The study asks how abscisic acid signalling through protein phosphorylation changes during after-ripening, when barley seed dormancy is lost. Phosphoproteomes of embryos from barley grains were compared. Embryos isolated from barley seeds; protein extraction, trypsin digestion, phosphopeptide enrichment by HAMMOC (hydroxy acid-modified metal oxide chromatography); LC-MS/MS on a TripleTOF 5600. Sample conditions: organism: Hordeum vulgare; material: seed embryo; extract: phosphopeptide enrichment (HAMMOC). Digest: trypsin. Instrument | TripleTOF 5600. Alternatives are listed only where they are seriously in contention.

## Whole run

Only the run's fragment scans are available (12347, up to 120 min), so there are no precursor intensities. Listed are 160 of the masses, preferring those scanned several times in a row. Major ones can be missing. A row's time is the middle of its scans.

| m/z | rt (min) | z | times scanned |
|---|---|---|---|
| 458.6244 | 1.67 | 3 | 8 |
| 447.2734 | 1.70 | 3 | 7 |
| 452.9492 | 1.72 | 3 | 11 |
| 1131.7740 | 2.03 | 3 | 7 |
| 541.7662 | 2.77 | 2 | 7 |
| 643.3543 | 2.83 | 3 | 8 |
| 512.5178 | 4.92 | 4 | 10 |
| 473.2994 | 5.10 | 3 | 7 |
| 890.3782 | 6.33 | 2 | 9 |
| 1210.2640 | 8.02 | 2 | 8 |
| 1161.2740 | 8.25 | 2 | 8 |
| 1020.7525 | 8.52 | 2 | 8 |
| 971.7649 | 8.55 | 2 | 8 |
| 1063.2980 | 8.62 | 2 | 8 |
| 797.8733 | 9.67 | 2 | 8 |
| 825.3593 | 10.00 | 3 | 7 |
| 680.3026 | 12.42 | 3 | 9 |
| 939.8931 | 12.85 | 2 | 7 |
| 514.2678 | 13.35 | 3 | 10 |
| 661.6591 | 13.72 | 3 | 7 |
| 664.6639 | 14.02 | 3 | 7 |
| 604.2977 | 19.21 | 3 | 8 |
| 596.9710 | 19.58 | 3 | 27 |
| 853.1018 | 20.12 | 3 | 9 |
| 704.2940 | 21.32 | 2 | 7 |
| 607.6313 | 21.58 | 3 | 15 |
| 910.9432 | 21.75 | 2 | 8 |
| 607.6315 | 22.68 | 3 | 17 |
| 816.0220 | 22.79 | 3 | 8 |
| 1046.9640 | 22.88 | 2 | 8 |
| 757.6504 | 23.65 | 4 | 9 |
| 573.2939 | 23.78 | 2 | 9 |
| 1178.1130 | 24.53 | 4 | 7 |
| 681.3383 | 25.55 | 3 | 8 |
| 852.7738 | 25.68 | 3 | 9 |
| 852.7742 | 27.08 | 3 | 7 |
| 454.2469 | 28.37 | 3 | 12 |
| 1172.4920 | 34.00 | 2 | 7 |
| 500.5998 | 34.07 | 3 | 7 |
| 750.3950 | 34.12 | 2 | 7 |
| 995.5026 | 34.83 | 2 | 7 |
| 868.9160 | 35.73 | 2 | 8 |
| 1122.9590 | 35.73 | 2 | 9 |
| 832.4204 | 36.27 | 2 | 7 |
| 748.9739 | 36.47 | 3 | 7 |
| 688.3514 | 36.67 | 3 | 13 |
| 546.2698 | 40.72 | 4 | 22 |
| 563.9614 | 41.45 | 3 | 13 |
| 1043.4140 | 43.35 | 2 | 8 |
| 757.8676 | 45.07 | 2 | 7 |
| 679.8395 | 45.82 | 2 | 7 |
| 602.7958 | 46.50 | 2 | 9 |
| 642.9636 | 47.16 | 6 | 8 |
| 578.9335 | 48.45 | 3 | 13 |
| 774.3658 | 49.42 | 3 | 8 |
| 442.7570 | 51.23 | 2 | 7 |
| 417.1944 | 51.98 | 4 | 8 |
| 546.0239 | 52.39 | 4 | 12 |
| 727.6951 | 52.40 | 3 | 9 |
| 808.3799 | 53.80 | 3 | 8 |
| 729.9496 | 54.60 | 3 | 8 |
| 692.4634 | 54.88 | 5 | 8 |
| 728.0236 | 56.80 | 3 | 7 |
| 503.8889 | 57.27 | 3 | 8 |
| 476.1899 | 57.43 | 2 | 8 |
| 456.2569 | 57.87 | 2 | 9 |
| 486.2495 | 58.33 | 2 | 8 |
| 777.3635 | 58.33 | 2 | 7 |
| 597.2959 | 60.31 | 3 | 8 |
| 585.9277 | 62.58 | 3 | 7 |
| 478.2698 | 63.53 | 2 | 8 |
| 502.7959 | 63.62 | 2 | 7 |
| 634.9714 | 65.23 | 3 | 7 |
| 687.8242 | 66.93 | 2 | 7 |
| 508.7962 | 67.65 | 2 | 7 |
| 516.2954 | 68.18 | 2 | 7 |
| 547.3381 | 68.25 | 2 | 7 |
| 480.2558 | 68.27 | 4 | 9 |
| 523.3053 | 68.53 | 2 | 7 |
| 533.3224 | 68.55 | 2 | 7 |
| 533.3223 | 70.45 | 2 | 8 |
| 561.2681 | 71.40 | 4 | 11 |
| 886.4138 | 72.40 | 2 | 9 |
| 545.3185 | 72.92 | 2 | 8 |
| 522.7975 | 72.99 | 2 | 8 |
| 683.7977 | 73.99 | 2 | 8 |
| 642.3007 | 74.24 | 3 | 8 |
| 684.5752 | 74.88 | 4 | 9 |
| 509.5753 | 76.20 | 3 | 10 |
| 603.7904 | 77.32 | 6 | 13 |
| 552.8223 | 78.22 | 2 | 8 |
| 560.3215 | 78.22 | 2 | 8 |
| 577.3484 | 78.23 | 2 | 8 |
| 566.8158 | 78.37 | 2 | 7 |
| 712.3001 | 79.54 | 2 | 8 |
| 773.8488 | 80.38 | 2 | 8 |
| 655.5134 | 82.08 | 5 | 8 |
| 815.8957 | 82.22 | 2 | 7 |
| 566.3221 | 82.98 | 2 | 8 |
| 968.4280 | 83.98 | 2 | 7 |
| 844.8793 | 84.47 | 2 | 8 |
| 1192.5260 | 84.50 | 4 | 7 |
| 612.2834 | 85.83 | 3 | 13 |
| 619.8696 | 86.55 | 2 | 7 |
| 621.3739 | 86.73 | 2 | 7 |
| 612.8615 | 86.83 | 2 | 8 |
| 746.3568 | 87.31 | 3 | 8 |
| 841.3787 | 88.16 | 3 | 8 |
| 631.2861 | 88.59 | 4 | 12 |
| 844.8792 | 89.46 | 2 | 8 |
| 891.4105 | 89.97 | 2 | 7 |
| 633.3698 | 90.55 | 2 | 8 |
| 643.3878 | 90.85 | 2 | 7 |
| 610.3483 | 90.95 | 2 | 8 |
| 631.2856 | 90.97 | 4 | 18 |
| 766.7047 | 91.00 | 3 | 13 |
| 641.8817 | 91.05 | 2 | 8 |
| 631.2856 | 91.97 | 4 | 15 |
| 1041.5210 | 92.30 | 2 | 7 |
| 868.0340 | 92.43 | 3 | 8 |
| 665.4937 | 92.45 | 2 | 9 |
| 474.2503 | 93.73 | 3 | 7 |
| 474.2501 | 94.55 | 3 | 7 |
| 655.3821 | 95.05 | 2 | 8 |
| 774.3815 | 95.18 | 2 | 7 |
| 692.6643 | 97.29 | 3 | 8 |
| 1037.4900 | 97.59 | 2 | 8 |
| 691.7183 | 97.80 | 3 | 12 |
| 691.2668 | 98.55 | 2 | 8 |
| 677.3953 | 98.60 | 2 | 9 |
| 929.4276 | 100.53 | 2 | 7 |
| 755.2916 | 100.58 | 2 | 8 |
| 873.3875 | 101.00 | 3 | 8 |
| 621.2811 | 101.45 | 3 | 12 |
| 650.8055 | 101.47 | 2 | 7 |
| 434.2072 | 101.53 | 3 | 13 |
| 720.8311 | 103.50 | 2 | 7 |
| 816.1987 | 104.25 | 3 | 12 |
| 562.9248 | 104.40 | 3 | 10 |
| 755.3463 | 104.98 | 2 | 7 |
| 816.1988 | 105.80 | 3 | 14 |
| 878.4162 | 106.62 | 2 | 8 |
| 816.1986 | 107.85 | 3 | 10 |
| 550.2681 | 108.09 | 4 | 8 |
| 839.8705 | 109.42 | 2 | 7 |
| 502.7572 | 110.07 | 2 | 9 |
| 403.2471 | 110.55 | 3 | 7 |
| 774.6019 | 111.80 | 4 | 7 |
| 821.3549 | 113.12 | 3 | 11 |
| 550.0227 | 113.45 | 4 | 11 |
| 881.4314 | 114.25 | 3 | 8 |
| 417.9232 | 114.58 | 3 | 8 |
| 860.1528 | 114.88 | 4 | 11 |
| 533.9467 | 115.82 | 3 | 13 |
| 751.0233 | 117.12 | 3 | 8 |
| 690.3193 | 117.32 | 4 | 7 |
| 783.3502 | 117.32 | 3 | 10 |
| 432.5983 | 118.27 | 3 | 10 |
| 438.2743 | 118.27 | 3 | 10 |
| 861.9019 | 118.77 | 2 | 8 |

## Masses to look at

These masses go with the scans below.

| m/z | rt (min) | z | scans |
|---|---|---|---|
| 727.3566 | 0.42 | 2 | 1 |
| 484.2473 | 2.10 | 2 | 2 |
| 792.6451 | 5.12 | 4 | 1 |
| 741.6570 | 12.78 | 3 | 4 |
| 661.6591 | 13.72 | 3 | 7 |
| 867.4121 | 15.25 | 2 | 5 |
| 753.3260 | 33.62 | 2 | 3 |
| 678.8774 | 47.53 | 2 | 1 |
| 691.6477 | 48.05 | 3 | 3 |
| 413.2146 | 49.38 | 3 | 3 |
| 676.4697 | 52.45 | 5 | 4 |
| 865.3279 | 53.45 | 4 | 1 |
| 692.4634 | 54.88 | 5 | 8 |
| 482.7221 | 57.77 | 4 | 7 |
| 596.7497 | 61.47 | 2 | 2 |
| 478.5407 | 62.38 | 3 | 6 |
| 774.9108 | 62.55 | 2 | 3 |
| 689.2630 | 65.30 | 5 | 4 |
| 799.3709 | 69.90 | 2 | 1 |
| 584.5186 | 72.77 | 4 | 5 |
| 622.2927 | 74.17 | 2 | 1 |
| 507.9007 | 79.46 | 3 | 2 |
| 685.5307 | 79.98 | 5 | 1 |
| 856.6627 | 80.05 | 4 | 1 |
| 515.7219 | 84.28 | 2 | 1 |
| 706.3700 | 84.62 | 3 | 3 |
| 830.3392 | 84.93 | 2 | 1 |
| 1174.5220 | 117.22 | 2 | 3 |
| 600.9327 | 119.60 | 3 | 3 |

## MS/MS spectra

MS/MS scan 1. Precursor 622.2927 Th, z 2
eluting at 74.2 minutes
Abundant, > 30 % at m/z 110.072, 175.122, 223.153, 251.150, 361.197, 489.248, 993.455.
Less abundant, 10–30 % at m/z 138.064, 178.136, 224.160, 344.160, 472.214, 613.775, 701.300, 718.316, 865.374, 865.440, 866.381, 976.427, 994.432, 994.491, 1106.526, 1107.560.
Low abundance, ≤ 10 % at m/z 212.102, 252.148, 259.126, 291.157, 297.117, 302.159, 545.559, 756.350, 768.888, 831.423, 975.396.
Explained peaks: 175.122 y1, 489.248 y4, 718.316 y6, 865.374 y7, 993.455 y8, 1106.526 y9, 251.150 b2, 344.160 y3-NH3, 472.214 y4-NH3, 701.300 y6-NH3, 976.427 y8-NH3, 361.197 b3-H2O, 866.381 b7-NH3, 223.153 a2, 613.775 parent-NH3^2+, 110.072 immonium H
Ranking: {"HLQFNDQADR": "99%"}

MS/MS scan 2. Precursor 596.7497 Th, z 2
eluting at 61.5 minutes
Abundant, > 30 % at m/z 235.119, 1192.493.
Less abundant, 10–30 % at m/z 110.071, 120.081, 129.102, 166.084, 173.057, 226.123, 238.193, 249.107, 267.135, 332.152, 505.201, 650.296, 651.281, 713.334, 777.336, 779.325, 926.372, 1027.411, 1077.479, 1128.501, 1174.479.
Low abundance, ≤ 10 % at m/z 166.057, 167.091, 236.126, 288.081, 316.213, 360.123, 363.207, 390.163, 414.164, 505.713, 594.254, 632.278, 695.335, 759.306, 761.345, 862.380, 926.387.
Explained peaks: 166.084 y1, 267.135 y2, 414.164 y3, 777.336 y6, 1077.479 y9, 173.057 b2, 288.081 b3, 650.296 b6, 779.325 b7, 390.163 b7^2+, 926.372 b8, 1027.411 b9, 759.306 y6-H2O, 632.278 b6-H2O, 505.201 b9-H2O^2+, 1192.493 parent, 110.071 immonium H, 120.081 immonium F
Ranking: {"DGDKPHEM[+15.9949]TF": "99%"}

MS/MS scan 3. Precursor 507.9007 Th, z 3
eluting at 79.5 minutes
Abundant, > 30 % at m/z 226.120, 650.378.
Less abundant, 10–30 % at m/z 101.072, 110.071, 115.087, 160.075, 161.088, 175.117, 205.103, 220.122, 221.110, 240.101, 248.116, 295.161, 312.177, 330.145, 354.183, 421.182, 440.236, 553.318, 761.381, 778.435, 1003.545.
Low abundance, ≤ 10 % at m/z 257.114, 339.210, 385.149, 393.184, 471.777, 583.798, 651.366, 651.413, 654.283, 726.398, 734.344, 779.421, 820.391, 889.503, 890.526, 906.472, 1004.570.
Explained peaks: 175.117 y1, 312.177 y2, 440.236 y3, 553.318 y4, 650.378 y5, 778.435 y6, 1003.545 y8, 583.798 y9^2+, 101.072 immonium Q, 110.071 immonium H
Ranking: {"TS[+79.9663]SYPQQPLQHR": "40%", "TSS[+79.9663]YPQQPLQHR": "30%", "T[+79.9663]SSYPQQPLQHR": "25%"}

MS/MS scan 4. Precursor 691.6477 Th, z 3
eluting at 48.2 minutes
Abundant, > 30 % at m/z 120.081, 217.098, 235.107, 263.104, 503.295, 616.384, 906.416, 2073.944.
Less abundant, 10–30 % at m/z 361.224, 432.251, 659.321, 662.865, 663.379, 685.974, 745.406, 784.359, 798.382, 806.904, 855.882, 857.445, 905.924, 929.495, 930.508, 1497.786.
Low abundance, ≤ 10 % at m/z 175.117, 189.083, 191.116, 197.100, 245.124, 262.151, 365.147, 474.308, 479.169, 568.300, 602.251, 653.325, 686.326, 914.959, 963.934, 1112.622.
Explained peaks: 175.117 y1, 262.151 y2, 361.224 y3, 432.251 y4, 503.295 y5, 616.384 y6, 745.406 y7, 929.495 y9, 905.924 y17^2+, 263.104 b2, 479.169 b4, 245.124 y2-NH3, 662.865 y13-H3PO4^2+, 235.107 a2, 685.974 parent-NH3^3+, 120.081 immonium F
Ranking: {"FDTDGDGRIS[+79.9663]PSELAAVSR": "98%"}

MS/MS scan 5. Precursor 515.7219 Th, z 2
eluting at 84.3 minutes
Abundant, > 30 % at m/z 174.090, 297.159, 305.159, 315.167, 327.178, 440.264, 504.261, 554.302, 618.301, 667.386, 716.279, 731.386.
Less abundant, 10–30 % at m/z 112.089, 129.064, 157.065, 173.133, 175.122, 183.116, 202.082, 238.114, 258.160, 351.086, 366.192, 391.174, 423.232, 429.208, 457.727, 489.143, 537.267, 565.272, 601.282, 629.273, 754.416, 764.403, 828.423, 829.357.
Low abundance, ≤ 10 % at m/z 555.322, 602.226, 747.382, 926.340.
Explained peaks: 175.122 y1, 716.279 y5, 829.357 y6, 202.082 b2, 315.167 b3, 429.208 b4, 391.174 y3-H3PO4, 504.261 y4-H3PO4, 618.301 y5-H3PO4, 731.386 y6-H3PO4, 366.192 y6-H3PO4^2+, 297.159 b3-H2O, 174.090 a2, 112.089 immonium R-NH3
Ranking: {"NSLNIS[+79.9663]M[+15.9949]R": "99%"}

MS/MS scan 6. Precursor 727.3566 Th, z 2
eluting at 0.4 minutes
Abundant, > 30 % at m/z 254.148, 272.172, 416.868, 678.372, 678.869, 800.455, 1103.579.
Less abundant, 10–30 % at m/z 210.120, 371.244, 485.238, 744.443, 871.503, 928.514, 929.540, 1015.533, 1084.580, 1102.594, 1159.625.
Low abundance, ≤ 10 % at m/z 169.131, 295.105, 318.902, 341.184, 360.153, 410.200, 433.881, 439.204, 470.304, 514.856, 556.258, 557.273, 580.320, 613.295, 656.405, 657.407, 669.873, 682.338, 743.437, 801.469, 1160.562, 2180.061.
Explained peaks: 272.172 y2, 371.244 y3, 470.304 y4, 656.405 y6, 743.437 y7, 800.455 y8, 871.503 y9, 928.514 y10, 1102.594 y12, 1159.625 y13, 295.105 b2, 254.148 b3-H3PO4, 341.184 b4-H3PO4, 485.238 b6-H3PO4, 613.295 b8-H3PO4, 1084.580 b13-H3PO4, 678.372 parent-H3PO4^2+
Ranking: {"T[+79.9663]LGSSGAGSSVVVPR": "99%"}

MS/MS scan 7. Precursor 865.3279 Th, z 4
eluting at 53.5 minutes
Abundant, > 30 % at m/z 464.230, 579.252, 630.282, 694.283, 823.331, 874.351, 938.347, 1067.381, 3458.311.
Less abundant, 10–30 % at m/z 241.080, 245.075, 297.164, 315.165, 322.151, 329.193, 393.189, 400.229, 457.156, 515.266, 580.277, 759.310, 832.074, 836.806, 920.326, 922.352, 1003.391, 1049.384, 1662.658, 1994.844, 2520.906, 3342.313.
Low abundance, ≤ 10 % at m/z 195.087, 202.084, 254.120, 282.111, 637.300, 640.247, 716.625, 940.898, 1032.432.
Explained peaks: 322.151 y2, 393.189 y3, 464.230 y4, 579.252 y5, 694.283 y6, 823.331 y7, 938.347 y8, 1067.381 y9, 836.806 y31^4+, 202.084 b2, 315.165 b3, 580.277 b6, 637.300 b7, 940.898 b19^2+, 1994.844 b20, 2520.906 b24, 922.352 b26^3+, 329.193 y3-CH4SO, 400.229 y4-CH4SO, 630.282 y6-CH4SO, 874.351 y8-CH4SO, 920.326 y8-H2O, 1003.391 y9-CH4SO, 1049.384 y9-H2O, 640.247 y11-H2O^2+, 1662.658 b16-NH3, 1032.432 b21-H3PO4^2+, 195.087 internal GH, 245.075 internal ED
Ranking: {"NSIAGHGHDHDHGQDTGGSNS[+79.9663]TEEDEDDAAM[+15.9949]R": "30%", "NSIAGHGHDHDHGQDTGGS[+79.9663]NSTEEDEDDAAM[+15.9949]R": "30%", "NSIAGHGHDHDHGQDTGGSNST[+79.9663]EEDEDDAAM[+15.9949]R": "20%", "NSIAGHGHDHDHGQDT[+79.9663]GGSNSTEEDEDDAAM[+15.9949]R": "10%"}

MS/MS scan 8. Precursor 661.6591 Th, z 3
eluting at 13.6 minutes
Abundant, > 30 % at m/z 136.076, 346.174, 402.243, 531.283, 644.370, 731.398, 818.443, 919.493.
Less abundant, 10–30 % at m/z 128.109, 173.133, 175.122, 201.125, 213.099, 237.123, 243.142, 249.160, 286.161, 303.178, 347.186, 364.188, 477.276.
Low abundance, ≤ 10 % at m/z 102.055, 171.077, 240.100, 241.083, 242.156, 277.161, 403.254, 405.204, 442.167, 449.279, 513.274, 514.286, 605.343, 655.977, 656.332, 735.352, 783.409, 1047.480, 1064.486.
Explained peaks: 175.122 y1, 303.178 y2, 402.243 y3, 531.283 y4, 644.370 y5, 731.398 y6, 818.443 y7, 919.493 y8, 201.125 b2, 364.188 b3, 477.276 b4, 1064.486 b10, 513.274 y4-H2O, 346.174 b3-H2O, 1047.480 b10-NH3, 449.279 a4, 655.977 parent-NH3^3+, 102.055 immonium E, 136.076 immonium Y
Ranking: {"VTYIQEGGSETSSLEVQR": "99%"}

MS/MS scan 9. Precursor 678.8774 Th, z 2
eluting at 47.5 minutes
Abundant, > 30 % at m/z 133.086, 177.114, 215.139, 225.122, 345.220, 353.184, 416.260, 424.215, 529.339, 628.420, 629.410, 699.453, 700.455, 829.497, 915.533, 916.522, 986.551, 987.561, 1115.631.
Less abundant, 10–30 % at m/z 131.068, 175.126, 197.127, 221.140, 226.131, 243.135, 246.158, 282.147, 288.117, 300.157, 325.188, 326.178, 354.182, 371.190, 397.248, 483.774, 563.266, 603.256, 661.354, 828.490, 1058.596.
Explained peaks: 246.158 y2, 345.220 y3, 416.260 y4, 529.339 y5, 628.420 y6, 699.453 y7, 828.490 y8, 915.533 y9, 986.551 y10, 243.135 b2, 300.157 b3, 371.190 b4, 225.122 b2-H2O, 282.147 b3-H2O, 353.184 b4-H2O, 424.215 b5-H2O, 215.139 a2, 288.117 internal ASE
Ranking: {"ELGAASEAVLAVAR": "99%"}

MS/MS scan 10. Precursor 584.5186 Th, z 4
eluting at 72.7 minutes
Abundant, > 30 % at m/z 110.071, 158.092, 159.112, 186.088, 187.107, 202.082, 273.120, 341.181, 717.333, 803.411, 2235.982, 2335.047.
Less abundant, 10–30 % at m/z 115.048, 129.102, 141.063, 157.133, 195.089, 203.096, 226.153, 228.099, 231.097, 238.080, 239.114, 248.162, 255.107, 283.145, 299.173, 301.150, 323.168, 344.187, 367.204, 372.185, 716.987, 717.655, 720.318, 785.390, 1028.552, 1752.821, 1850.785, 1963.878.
Explained peaks: 248.162 y2, 803.411 y7, 1028.552 y9, 1850.785 y16, 1963.878 y17, 716.987 y19^3+, 2235.982 y20, 187.107 b2, 301.150 b3, 372.185 b4, 129.102 y1-H2O, 367.204 y3-H2O, 785.390 y7-H2O, 1752.821 y16-H3PO4, 159.112 a2, 2335.047 parent, 158.092 internal NA-CO, 186.088 internal NA, 195.089 internal GH, 202.082 internal SN, 226.153 internal PK, 231.097 internal TE, 239.114 internal HT, 255.107 internal SNA-H2O, 273.120 internal SNA, 299.173 internal NAI, 110.071 immonium H
Ranking: {"VSNAITEGC[+57.0215]AHS[+79.9663]PKPTYGHTK": "80%", "VSNAIT[+79.9663]EGC[+57.0215]AHSPKPTYGHTK": "10%"}

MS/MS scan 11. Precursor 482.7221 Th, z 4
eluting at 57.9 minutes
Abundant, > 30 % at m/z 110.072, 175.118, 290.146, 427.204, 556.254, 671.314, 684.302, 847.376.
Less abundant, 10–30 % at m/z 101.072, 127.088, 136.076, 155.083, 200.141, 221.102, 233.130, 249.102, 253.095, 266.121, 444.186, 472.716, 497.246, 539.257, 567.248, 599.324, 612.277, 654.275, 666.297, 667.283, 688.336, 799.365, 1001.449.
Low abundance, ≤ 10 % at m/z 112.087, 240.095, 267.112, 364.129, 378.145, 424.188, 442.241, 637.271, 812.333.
Explained peaks: 175.118 y1, 290.146 y2, 427.204 y3, 556.254 y4, 684.302 y5, 847.376 y6, 424.188 y6^2+, 472.716 y7^2+, 1001.449 y8, 671.314 b6, 799.365 b7, 666.297 y5-H2O, 667.283 y5-NH3, 539.257 b5-NH3, 654.275 b6-NH3, 200.141 a2, 127.088 internal GP-CO, 155.083 internal GP, 253.095 internal HD, 442.241 internal LRGD, 444.186 internal RGDD, 101.072 immonium Q, 110.072 immonium H, 112.087 immonium R-NH3, 136.076 immonium Y
Ranking: {"NLRGDDQQGPYQEHDR": "99%"}

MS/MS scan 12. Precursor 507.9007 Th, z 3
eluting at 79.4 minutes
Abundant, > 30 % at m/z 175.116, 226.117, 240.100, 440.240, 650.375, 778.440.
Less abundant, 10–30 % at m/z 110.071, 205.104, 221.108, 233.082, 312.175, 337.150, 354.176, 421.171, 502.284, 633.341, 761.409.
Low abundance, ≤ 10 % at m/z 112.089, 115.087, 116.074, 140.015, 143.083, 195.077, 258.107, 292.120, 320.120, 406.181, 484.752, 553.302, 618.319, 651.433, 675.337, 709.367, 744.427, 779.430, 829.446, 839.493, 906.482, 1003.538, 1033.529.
Explained peaks: 175.116 y1, 312.175 y2, 440.240 y3, 650.375 y5, 778.440 y6, 906.482 y7, 1003.538 y8, 502.284 y8^2+, 633.341 y5-NH3, 761.409 y6-NH3, 618.319 y10-H3PO4^2+, 258.107 b3-H3PO4, 421.171 b4-H3PO4, 226.117 internal PQ, 354.176 internal PQQ, 110.071 immonium H
Ranking: {"TSS[+79.9663]YPQQPLQHR": "85%", "TS[+79.9663]SYPQQPLQHR": "10%"}

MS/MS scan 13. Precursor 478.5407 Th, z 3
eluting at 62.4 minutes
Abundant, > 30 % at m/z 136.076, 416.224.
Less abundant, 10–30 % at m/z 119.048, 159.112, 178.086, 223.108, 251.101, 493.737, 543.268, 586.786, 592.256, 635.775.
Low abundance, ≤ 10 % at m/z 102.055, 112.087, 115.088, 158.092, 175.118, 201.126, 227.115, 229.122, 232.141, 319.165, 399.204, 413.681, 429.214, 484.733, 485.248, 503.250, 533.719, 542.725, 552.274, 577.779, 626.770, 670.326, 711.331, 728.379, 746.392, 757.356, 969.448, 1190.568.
Explained peaks: 175.118 y1, 232.141 y2, 416.224 y4, 413.681 y7^2+, 542.725 y9^2+, 592.256 y10^2+, 635.775 y11^2+, 251.101 b2, 158.092 y1-NH3, 399.204 y4-NH3, 485.248 y5-H3PO4, 728.379 y7-H3PO4, 429.214 y8-H3PO4^2+, 493.737 y9-H3PO4^2+, 533.719 y9-H2O^2+, 543.268 y10-H3PO4^2+, 586.786 y11-H3PO4^2+, 626.770 y11-H2O^2+, 223.108 a2, 102.055 immonium E, 112.087 immonium R-NH3, 136.076 immonium Y
Ranking: {"YSVEESRS[+79.9663]PSGR": "70%", "YSVEES[+79.9663]RSPSGR": "30%"}

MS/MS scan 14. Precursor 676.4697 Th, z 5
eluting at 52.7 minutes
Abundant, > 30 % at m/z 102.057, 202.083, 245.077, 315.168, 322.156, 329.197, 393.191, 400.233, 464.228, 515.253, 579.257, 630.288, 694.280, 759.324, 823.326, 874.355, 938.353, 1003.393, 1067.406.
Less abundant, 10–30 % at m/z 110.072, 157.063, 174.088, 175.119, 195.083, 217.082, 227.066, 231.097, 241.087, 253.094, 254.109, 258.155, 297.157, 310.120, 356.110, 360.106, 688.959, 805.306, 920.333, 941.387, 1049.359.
Explained peaks: 175.119 y1, 322.156 y2, 393.191 y3, 464.228 y4, 579.257 y5, 694.280 y6, 823.326 y7, 938.353 y8, 1067.406 y9, 202.083 b2, 315.168 b3, 258.155 y2-CH4SO, 400.233 y4-CH4SO, 630.288 y6-CH4SO, 759.324 y7-CH4SO, 874.355 y8-CH4SO, 1003.393 y9-CH4SO, 297.157 b3-H2O, 174.088 a2, 217.082 internal DT, 227.066 internal ED-H2O, 231.097 internal TE, 245.077 internal ED, 253.094 internal HD, 360.106 internal DED, 110.072 immonium H
Ranking: {"NSIAGHGHDHDHGQDTGGSNSTEEDEDDAAM[+15.9949]R": "90%"}

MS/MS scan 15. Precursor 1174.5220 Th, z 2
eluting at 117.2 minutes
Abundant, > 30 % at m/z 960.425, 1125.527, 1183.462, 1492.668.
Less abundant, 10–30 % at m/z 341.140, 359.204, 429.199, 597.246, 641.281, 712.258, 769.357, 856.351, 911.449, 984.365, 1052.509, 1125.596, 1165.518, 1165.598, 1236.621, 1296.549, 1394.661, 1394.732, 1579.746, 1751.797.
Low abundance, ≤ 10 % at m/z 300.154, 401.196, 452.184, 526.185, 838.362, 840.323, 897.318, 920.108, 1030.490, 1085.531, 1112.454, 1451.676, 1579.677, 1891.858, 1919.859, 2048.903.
Explained peaks: 359.204 y3, 597.246 y5, 712.258 y6, 840.323 y8, 984.365 y10, 1112.454 y11, 1183.462 y12, 1296.549 y13, 1492.668 y15, 1919.859 y19, 960.425 y19^2+, 2048.903 y20, 300.154 b3, 429.199 b4, 641.281 b6, 1052.509 b10, 1236.621 b12, 1451.676 b14, 1751.797 b18, 911.449 y19-H3PO4^2+, 838.362 b8-H2O, 1891.858 b20-H3PO4, 1125.527 parent-H3PO4^2+, 1165.518 parent-H2O^2+
Ranking: {"AEVEPDQSPVIAQSGGADAS[+79.9663]PSR": "98%"}

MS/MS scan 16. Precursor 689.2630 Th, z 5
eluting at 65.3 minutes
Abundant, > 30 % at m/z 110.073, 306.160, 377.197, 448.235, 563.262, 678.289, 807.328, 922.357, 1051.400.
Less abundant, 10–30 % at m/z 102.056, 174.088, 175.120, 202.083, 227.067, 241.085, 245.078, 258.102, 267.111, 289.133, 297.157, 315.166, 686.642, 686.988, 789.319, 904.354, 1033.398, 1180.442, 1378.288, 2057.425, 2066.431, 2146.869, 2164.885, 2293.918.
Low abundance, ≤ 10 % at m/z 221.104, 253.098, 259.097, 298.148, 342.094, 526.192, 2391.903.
Explained peaks: 175.120 y1, 306.160 y2, 377.197 y3, 448.235 y4, 563.262 y5, 678.289 y6, 807.328 y7, 922.357 y8, 1051.400 y9, 1180.442 y10, 202.083 b2, 315.166 b3, 2391.903 b23, 289.133 y2-NH3, 789.319 y7-H2O, 904.354 y8-H2O, 1033.398 y9-H2O, 297.157 b3-H2O, 2164.885 b22-H3PO4, 2293.918 b23-H3PO4, 174.088 a2, 227.067 internal ED-H2O, 245.078 internal ED, 102.056 immonium E, 110.073 immonium H
Ranking: {"NSIAGHGHDHDHGQDTGGS[+79.9663]NSTEEDEDDAAMR": "30%", "NSIAGHGHDHDHGQDTGGSNS[+79.9663]TEEDEDDAAMR": "30%", "NSIAGHGHDHDHGQDT[+79.9663]GGSNSTEEDEDDAAMR": "20%", "NSIAGHGHDHDHGQDTGGSNST[+79.9663]EEDEDDAAMR": "5%"}

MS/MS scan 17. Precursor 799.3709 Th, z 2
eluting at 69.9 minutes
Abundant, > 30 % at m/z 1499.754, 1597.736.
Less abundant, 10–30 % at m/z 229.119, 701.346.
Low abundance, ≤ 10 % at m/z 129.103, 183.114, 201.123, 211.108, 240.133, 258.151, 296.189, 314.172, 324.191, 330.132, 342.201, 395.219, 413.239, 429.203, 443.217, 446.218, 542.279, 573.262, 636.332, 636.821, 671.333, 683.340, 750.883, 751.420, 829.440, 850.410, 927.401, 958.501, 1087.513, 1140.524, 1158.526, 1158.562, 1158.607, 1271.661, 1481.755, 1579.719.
Explained peaks: 927.401 y8, 229.119 b2, 342.201 b3, 413.239 b4, 542.279 b5, 671.333 b6, 129.103 y1-H2O, 446.218 y4-H3PO4, 701.346 y7-H3PO4, 829.440 y8-H3PO4, 958.501 y9-H3PO4, 1087.513 y10-H3PO4, 1158.562 y11-H3PO4, 1271.661 y12-H3PO4, 636.332 y12-H3PO4^2+, 211.108 b2-H2O, 324.191 b3-H2O, 201.123 a2, 1597.736 parent, 314.172 internal IAE
Ranking: {"EVIAEEKPSAS[+79.9663]TEK": "55%", "EVIAEEKPSAST[+79.9663]EK": "25%", "EVIAEEKPS[+79.9663]ASTEK": "20%"}

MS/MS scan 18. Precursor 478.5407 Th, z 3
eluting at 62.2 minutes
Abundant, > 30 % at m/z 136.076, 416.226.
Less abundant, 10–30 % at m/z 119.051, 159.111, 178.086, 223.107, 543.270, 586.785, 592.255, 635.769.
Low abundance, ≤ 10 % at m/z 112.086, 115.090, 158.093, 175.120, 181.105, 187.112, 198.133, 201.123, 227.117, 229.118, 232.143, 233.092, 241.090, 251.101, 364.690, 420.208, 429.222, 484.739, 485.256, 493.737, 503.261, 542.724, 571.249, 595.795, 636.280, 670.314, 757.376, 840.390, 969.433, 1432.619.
Explained peaks: 175.120 y1, 232.143 y2, 416.226 y4, 542.724 y9^2+, 592.255 y10^2+, 635.769 y11^2+, 251.101 b2, 158.093 y1-NH3, 485.256 y5-H3PO4, 364.690 y7-H3PO4^2+, 429.222 y8-H3PO4^2+, 493.737 y9-H3PO4^2+, 543.270 y10-H3PO4^2+, 586.785 y11-H3PO4^2+, 233.092 b2-H2O, 223.107 a2, 201.123 internal VE-CO, 229.118 internal VE, 112.086 immonium R-NH3, 136.076 immonium Y
Ranking: {"YSVEESRS[+79.9663]PSGR": "50%", "YSVEES[+79.9663]RSPSGR": "45%"}

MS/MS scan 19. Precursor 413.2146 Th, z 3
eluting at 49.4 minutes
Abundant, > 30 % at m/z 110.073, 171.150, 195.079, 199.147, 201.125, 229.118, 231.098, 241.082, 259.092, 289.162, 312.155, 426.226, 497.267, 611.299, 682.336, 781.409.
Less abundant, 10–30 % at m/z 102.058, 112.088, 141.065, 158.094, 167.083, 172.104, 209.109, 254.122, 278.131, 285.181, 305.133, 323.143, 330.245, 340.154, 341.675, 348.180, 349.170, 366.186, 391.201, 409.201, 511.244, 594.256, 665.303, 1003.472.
Explained peaks: 289.162 y3, 426.226 y4, 497.267 y5, 611.299 y6, 682.336 y7, 341.675 y7^2+, 781.409 y8, 391.201 y8^2+, 199.147 b2, 158.094 y1-NH3, 409.201 y4-NH3, 665.303 y7-NH3, 511.244 y10-H2O^2+, 171.150 a2, 201.125 internal VE-CO, 229.118 internal VE, 231.098 internal EE-CO, 241.082 internal EE-H2O, 259.092 internal EE, 110.073 immonium H, 112.088 immonium R-NH3
Ranking: {"VVEEVANAHGGR": "99%"}

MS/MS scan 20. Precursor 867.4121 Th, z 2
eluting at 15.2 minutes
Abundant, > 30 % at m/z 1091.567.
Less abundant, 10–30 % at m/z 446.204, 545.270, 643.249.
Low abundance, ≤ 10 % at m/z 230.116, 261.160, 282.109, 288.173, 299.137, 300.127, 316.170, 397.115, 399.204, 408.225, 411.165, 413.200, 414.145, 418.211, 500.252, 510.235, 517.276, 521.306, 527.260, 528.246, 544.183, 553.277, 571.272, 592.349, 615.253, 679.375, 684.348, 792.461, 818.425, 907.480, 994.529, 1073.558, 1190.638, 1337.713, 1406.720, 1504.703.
Explained peaks: 261.160 y3, 408.225 y4, 521.306 y5, 592.349 y6, 679.375 y7, 792.461 y8, 907.480 y9, 994.529 y10, 1091.567 y11, 1190.638 y12, 1337.713 y13, 1504.703 y14, 230.116 b2, 397.115 b3, 544.183 b4, 643.249 b5, 1073.558 y11-H2O, 1406.720 y14-H3PO4, 299.137 b3-H3PO4, 446.204 b4-H3PO4, 545.270 b5-H3PO4, 615.253 a5, 818.425 parent-H3PO4^2+, 413.200 internal PSDL, 414.145 internal S[+79.9663]FV, 571.272 internal PSDLSA
Ranking: {"TQS[+79.9663]FVPSDLSAIFGGK": "98%"}

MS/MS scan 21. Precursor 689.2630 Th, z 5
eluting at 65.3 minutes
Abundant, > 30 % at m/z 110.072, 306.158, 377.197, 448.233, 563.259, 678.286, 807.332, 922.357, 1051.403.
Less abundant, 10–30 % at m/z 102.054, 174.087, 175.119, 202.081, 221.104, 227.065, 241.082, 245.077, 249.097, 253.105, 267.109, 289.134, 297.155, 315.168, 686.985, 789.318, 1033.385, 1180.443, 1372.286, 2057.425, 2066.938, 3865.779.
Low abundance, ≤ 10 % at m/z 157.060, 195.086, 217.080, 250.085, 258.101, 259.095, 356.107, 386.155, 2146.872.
Explained peaks: 175.119 y1, 306.158 y2, 377.197 y3, 448.233 y4, 563.259 y5, 678.286 y6, 807.332 y7, 922.357 y8, 1051.403 y9, 1180.443 y10, 202.081 b2, 315.168 b3, 289.134 y2-NH3, 789.318 y7-H2O, 1033.385 y9-H2O, 297.155 b3-H2O, 174.087 a2, 195.086 internal GH, 217.080 internal DT, 227.065 internal ED-H2O, 245.077 internal ED, 102.054 immonium E, 110.072 immonium H
Ranking: {"NSIAGHGHDHDHGQDTGGS[+79.9663]NSTEEDEDDAAMR": "30%", "NSIAGHGHDHDHGQDTGGSNS[+79.9663]TEEDEDDAAMR": "30%", "NSIAGHGHDHDHGQDT[+79.9663]GGSNSTEEDEDDAAMR": "20%", "NSIAGHGHDHDHGQDTGGSNST[+79.9663]EEDEDDAAMR": "10%"}

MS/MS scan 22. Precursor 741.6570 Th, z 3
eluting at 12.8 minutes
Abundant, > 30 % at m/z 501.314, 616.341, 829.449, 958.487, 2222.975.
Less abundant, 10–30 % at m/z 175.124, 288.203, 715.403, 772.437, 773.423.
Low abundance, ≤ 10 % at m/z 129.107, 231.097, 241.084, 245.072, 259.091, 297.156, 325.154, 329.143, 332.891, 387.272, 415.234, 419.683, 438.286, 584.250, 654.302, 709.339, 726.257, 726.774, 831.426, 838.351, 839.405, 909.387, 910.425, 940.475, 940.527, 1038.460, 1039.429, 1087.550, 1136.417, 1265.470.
Explained peaks: 288.203 y2, 387.272 y3, 501.314 y4, 616.341 y5, 715.403 y6, 772.437 y7, 829.449 y8, 415.234 y8^2+, 958.487 y9, 1087.550 y10, 438.286 b4, 1136.417 b10, 1265.470 b11, 726.257 b13^2+, 940.475 y9-H2O, 297.156 b6-NH3^2+, 1038.460 b10-H3PO4, 584.250 b11-H3PO4^2+, 231.097 internal EE-CO, 241.084 internal EE-H2O, 259.091 internal EE, 329.143 internal VDN
Ranking: {"APLRDGDS[+79.9663]DEEEGGVDNVLR": "99%"}

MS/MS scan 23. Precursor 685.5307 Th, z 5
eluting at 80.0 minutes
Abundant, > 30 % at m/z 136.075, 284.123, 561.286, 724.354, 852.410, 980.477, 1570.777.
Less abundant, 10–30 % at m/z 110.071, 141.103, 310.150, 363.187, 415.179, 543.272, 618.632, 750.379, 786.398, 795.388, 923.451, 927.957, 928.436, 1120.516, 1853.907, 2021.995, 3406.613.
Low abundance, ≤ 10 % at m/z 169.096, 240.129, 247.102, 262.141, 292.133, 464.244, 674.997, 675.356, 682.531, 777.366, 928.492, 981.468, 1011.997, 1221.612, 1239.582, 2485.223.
Explained peaks: 262.141 y2, 363.187 y3, 464.244 y4, 561.286 y5, 724.354 y6, 795.388 y7, 852.410 y8, 923.451 y9, 980.477 y10, 1239.582 y13, 310.150 b3, 750.379 b15^2+, 1570.777 b16, 1853.907 b19, 618.632 b19^3+, 2021.995 b21, 543.272 y5-H2O, 777.366 y7-H2O, 1120.516 y12-H2O, 141.103 internal PA-CO, 169.096 internal PA, 284.123 internal PAD, 110.071 immonium H, 136.075 immonium Y
Ranking: {"TAHTGPHGHHRPAAAAPADPAYTGTGAGAYPTTDK": "90%"}

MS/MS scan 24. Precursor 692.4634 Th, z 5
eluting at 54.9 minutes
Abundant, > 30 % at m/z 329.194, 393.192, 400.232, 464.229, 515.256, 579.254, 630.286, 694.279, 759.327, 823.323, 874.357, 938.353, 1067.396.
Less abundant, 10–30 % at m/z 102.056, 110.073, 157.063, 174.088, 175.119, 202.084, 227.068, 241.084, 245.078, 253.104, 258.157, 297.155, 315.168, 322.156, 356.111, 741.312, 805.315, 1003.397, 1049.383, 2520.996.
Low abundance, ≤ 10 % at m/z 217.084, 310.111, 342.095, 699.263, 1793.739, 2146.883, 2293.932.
Explained peaks: 175.119 y1, 322.156 y2, 393.192 y3, 464.229 y4, 579.254 y5, 694.279 y6, 823.323 y7, 938.353 y8, 1067.396 y9, 202.084 b2, 315.168 b3, 1793.739 b18, 258.157 y2-CH4SO, 329.194 y3-CH4SO, 400.232 y4-CH4SO, 515.256 y5-CH4SO, 630.286 y6-CH4SO, 759.327 y7-CH4SO, 805.315 y7-H2O, 874.357 y8-CH4SO, 1003.397 y9-CH4SO, 1049.383 y9-H2O, 297.155 b3-H2O, 2293.932 b23-H3PO4, 174.088 a2, 217.084 internal DT, 227.068 internal ED-H2O, 245.078 internal ED, 102.056 immonium E, 110.073 immonium H
Ranking: {"NSIAGHGHDHDHGQDTGGS[+79.9663]NSTEEDEDDAAM[+15.9949]R": "35%", "NSIAGHGHDHDHGQDTGGSNS[+79.9663]TEEDEDDAAM[+15.9949]R": "30%", "NSIAGHGHDHDHGQDTGGSNST[+79.9663]EEDEDDAAM[+15.9949]R": "10%", "NSIAGHGHDHDHGQDT[+79.9663]GGSNSTEEDEDDAAM[+15.9949]R": "10%"}

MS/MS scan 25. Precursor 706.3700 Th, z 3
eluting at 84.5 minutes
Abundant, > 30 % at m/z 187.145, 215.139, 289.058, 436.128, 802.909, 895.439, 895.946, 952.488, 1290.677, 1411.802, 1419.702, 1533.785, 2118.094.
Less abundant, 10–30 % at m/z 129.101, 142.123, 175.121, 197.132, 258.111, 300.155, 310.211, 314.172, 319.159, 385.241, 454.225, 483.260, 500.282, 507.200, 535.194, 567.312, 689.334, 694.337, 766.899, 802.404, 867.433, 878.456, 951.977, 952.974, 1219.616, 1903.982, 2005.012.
Explained peaks: 175.121 y1, 500.282 y4, 1219.616 y12, 1290.677 y13, 1419.702 y14, 766.899 y15^2+, 802.404 y16^2+, 895.439 y18^2+, 951.977 y19^2+, 215.139 b2, 385.241 b4, 483.260 y4-NH3, 197.132 b2-H2O, 310.211 b3-H2O, 567.312 b6-H2O, 187.145 a2, 258.111 internal GEA, 300.155 internal IGE, 314.172 internal EAL
Ranking: {"ITIGEALEAAGYSAGGRPVER": "99%"}

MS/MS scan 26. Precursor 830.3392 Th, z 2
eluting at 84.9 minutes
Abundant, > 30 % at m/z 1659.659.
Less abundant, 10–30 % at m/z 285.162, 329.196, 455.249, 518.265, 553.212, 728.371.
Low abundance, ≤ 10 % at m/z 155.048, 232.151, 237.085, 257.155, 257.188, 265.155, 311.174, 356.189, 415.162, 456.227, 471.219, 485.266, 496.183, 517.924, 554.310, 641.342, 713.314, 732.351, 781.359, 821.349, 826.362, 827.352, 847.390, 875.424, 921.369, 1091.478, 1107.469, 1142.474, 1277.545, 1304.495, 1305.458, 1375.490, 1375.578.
Explained peaks: 329.196 y3, 496.183 y4, 553.212 y5, 1304.495 y12, 356.189 b4, 471.219 b5, 921.369 b9, 1107.469 b11, 554.310 y6-H3PO4, 641.342 y7-H3PO4, 728.371 y8-H3PO4, 1091.478 y11-H3PO4, 1277.545 y13-H3PO4, 781.359 parent-H3PO4^2+
Ranking: {"GNLADSEM[+15.9949]SSVGS[+79.9663]PGR": "99%"}

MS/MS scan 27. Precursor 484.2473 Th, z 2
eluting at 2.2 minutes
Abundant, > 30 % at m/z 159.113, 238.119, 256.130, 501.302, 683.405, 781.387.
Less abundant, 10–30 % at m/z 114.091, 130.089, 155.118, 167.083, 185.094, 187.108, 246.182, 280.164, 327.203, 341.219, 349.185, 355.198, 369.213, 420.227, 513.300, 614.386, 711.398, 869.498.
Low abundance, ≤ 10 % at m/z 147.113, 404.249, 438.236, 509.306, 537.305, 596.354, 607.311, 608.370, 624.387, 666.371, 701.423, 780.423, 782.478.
Explained peaks: 147.113 y1, 246.182 y2, 404.249 y4, 501.302 y5, 614.386 y6, 781.387 y7, 187.108 b2, 130.089 y1-NH3, 683.405 y7-H3PO4, 782.478 y8-H3PO4, 256.130 b3-H3PO4, 369.213 b4-H3PO4, 159.113 a2, 167.083 internal PS-H2O, 185.094 internal PS, 355.198 internal PSAV
Ranking: {"SVS[+79.9663]LPSAVK": "99%"}

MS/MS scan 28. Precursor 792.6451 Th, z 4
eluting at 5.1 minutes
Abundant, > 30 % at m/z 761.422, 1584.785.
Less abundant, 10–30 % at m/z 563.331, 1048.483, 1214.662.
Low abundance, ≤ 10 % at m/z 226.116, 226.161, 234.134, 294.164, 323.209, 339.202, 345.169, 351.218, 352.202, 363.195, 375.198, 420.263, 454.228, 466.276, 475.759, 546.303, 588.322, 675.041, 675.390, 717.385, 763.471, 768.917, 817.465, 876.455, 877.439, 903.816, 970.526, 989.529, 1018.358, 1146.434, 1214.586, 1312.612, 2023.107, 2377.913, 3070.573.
Explained peaks: 466.276 y4, 563.331 y5, 761.422 y7, 876.455 y8, 989.529 y9, 1214.662 y11, 768.917 y14^2+, 817.465 y15^2+, 294.164 b2, 352.202 y3-NH3, 546.303 y5-NH3, 363.195 b3-H3PO4, 1048.483 b9-H3PO4, 323.209 internal PPK, 339.202 internal PQL, 454.228 internal PQLD
Ranking: {"HRS[+79.9663]PPRAPS[+79.9663]PPPPPPPKPQLDPTPPPPR": "90%"}

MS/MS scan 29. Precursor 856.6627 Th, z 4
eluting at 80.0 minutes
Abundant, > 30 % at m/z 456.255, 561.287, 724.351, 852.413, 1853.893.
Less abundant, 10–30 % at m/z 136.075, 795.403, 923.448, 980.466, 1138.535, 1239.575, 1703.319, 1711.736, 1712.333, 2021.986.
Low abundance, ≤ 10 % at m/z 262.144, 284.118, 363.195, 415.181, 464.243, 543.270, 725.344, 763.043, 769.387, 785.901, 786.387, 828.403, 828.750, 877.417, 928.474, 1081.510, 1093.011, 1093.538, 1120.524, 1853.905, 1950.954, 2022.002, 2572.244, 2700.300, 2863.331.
Same neutral mass as scan 23, at another charge and at about the same time. The peaks in common include scan 23's y4, y5, y6, y7, y8, y9, y10 and y13.
Explained peaks: 262.144 y2, 464.243 y4, 561.287 y5, 724.351 y6, 795.403 y7, 852.413 y8, 923.448 y9, 980.466 y10, 1081.510 y11, 1138.535 y12, 1239.575 y13, 785.901 b16^2+, 1853.893 b19, 1950.954 b20, 2021.986 b21, 1093.011 b22^2+, 2572.244 b27, 2700.300 b29, 2863.331 b30, 543.270 y5-H2O, 1120.524 y12-H2O, 415.181 internal PTTD, 136.075 immonium Y
Ranking: {"TAHTGPHGHHRPAAAAPADPAYTGTGAGAYPTTDK": "90%"}

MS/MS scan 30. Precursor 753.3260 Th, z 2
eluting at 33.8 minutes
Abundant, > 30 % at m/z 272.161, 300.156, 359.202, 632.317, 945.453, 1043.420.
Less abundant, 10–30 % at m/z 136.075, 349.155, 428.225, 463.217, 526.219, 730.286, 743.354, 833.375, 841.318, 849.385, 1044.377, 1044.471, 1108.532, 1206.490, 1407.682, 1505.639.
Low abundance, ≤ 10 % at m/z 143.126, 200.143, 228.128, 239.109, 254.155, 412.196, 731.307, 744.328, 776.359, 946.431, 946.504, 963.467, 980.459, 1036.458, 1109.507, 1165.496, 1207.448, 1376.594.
Explained peaks: 359.202 y3, 730.286 y6, 1043.420 y9, 1206.490 y10, 1376.594 y12, 300.156 b3, 463.217 b4, 776.359 b7, 833.375 b8, 980.459 b9, 428.225 y4-H3PO4, 632.317 y6-H3PO4, 841.318 y7-NH3, 945.453 y9-H3PO4, 1108.532 y10-H3PO4, 272.161 a3, 744.328 parent-H2O^2+, 1505.639 parent, 136.075 immonium Y
Ranking: {"[+42.0106]-SGLYGQQGFS[+79.9663]PSR": "99%"}

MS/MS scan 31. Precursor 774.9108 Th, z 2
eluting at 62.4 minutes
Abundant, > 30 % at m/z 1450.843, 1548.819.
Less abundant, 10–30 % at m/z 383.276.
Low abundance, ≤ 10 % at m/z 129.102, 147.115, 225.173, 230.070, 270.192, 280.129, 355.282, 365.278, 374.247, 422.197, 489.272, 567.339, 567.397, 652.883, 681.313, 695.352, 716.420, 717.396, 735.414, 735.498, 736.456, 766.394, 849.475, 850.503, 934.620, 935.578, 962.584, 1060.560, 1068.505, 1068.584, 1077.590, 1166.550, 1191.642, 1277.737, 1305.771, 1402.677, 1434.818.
Explained peaks: 147.115 y1, 374.247 y3, 489.272 y4, 1166.550 y10, 270.192 b2, 383.276 b3, 1060.560 b9, 129.102 y1-H2O, 1068.584 y10-H3PO4, 962.584 b9-H3PO4, 1077.590 b10-H3PO4, 1191.642 b11-H3PO4, 652.883 b12-H3PO4^2+, 355.282 a3, 766.394 parent-NH3^2+, 1548.819 parent
Ranking: {"RLIPSVS[+79.9663]NIDNLK": "50%", "RLIPS[+79.9663]VSNIDNLK": "45%"}

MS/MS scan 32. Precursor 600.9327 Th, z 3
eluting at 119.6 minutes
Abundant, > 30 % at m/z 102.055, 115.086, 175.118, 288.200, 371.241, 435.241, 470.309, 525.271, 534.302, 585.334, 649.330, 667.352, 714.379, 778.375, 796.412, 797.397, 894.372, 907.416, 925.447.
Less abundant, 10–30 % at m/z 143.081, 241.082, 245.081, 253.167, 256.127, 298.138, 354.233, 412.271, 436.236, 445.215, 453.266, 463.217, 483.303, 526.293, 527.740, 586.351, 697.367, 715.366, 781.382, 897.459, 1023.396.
Explained peaks: 175.118 y1, 288.200 y2, 435.241 y3, 534.302 y4, 649.330 y5, 778.375 y6, 907.416 y7, 143.081 b2, 412.271 b4, 483.303 b5, 894.372 b8, 1023.396 b9, 371.241 y3-CH4SO, 470.309 y4-CH4SO, 585.334 y5-CH4SO, 714.379 y6-CH4SO, 445.215 y7-H2O^2+, 667.352 b7-H3PO4, 925.447 b9-H3PO4, 463.217 b9-H3PO4^2+, 527.740 b10-H3PO4^2+, 115.086 a2, 102.055 immonium E
Ranking: {"AALRAS[+79.9663]DEEEDVM[+15.9949]LR": "99%"}

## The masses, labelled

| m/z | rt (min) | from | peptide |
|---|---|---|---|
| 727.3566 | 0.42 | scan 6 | T[+79.9663]LGSSGAGSSVVVPR |
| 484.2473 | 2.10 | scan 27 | SVS[+79.9663]LPSAVK |
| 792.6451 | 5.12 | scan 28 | HRS[+79.9663]PPRAPS[+79.9663]PPPPPPPKPQLDPTPPPPR |
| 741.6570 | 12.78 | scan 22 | APLRDGDS[+79.9663]DEEEGGVDNVLR |
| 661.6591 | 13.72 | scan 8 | VTYIQEGGSETSSLEVQR |
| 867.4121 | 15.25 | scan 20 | TQS[+79.9663]FVPSDLSAIFGGK |
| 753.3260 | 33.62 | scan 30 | [+42.0106]-SGLYGQQGFS[+79.9663]PSR |
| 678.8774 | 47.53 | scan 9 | ELGAASEAVLAVAR |
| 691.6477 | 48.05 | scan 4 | FDTDGDGRIS[+79.9663]PSELAAVSR |
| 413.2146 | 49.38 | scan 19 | VVEEVANAHGGR |
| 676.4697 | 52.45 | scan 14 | NSIAGHGHDHDHGQDTGGSNSTEEDEDDAAM[+15.9949]R |
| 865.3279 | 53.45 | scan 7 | NSIAGHGHDHDHGQDTGGSNS[+79.9663]TEEDEDDAAM[+15.9949]R (site uncertain) |
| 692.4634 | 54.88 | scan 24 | NSIAGHGHDHDHGQDTGGS[+79.9663]NSTEEDEDDAAM[+15.9949]R (site uncertain) |
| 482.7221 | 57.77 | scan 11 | NLRGDDQQGPYQEHDR |
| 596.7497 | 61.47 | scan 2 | DGDKPHEM[+15.9949]TF |
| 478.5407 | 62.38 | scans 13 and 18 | YSVEESRS[+79.9663]PSGR (site uncertain) |
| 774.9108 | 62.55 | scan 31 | RLIPSVS[+79.9663]NIDNLK (site uncertain) |
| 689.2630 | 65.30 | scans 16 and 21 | NSIAGHGHDHDHGQDTGGS[+79.9663]NSTEEDEDDAAMR (site uncertain) |
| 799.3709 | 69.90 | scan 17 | EVIAEEKPSAS[+79.9663]TEK (site uncertain) |
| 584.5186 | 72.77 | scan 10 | VSNAITEGC[+57.0215]AHS[+79.9663]PKPTYGHTK (site uncertain) |
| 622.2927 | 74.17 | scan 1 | HLQFNDQADR |
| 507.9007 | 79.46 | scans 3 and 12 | TSS[+79.9663]YPQQPLQHR (site uncertain) |
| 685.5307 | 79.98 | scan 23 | TAHTGPHGHHRPAAAAPADPAYTGTGAGAYPTTDK |
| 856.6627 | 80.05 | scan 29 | TAHTGPHGHHRPAAAAPADPAYTGTGAGAYPTTDK |
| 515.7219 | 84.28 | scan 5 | NSLNIS[+79.9663]M[+15.9949]R |
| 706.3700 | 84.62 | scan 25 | ITIGEALEAAGYSAGGRPVER |
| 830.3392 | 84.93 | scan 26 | GNLADSEM[+15.9949]SSVGS[+79.9663]PGR |
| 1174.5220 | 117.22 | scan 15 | AEVEPDQSPVIAQSGGADAS[+79.9663]PSR |
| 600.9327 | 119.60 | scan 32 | AALRAS[+79.9663]DEEEDVM[+15.9949]LR |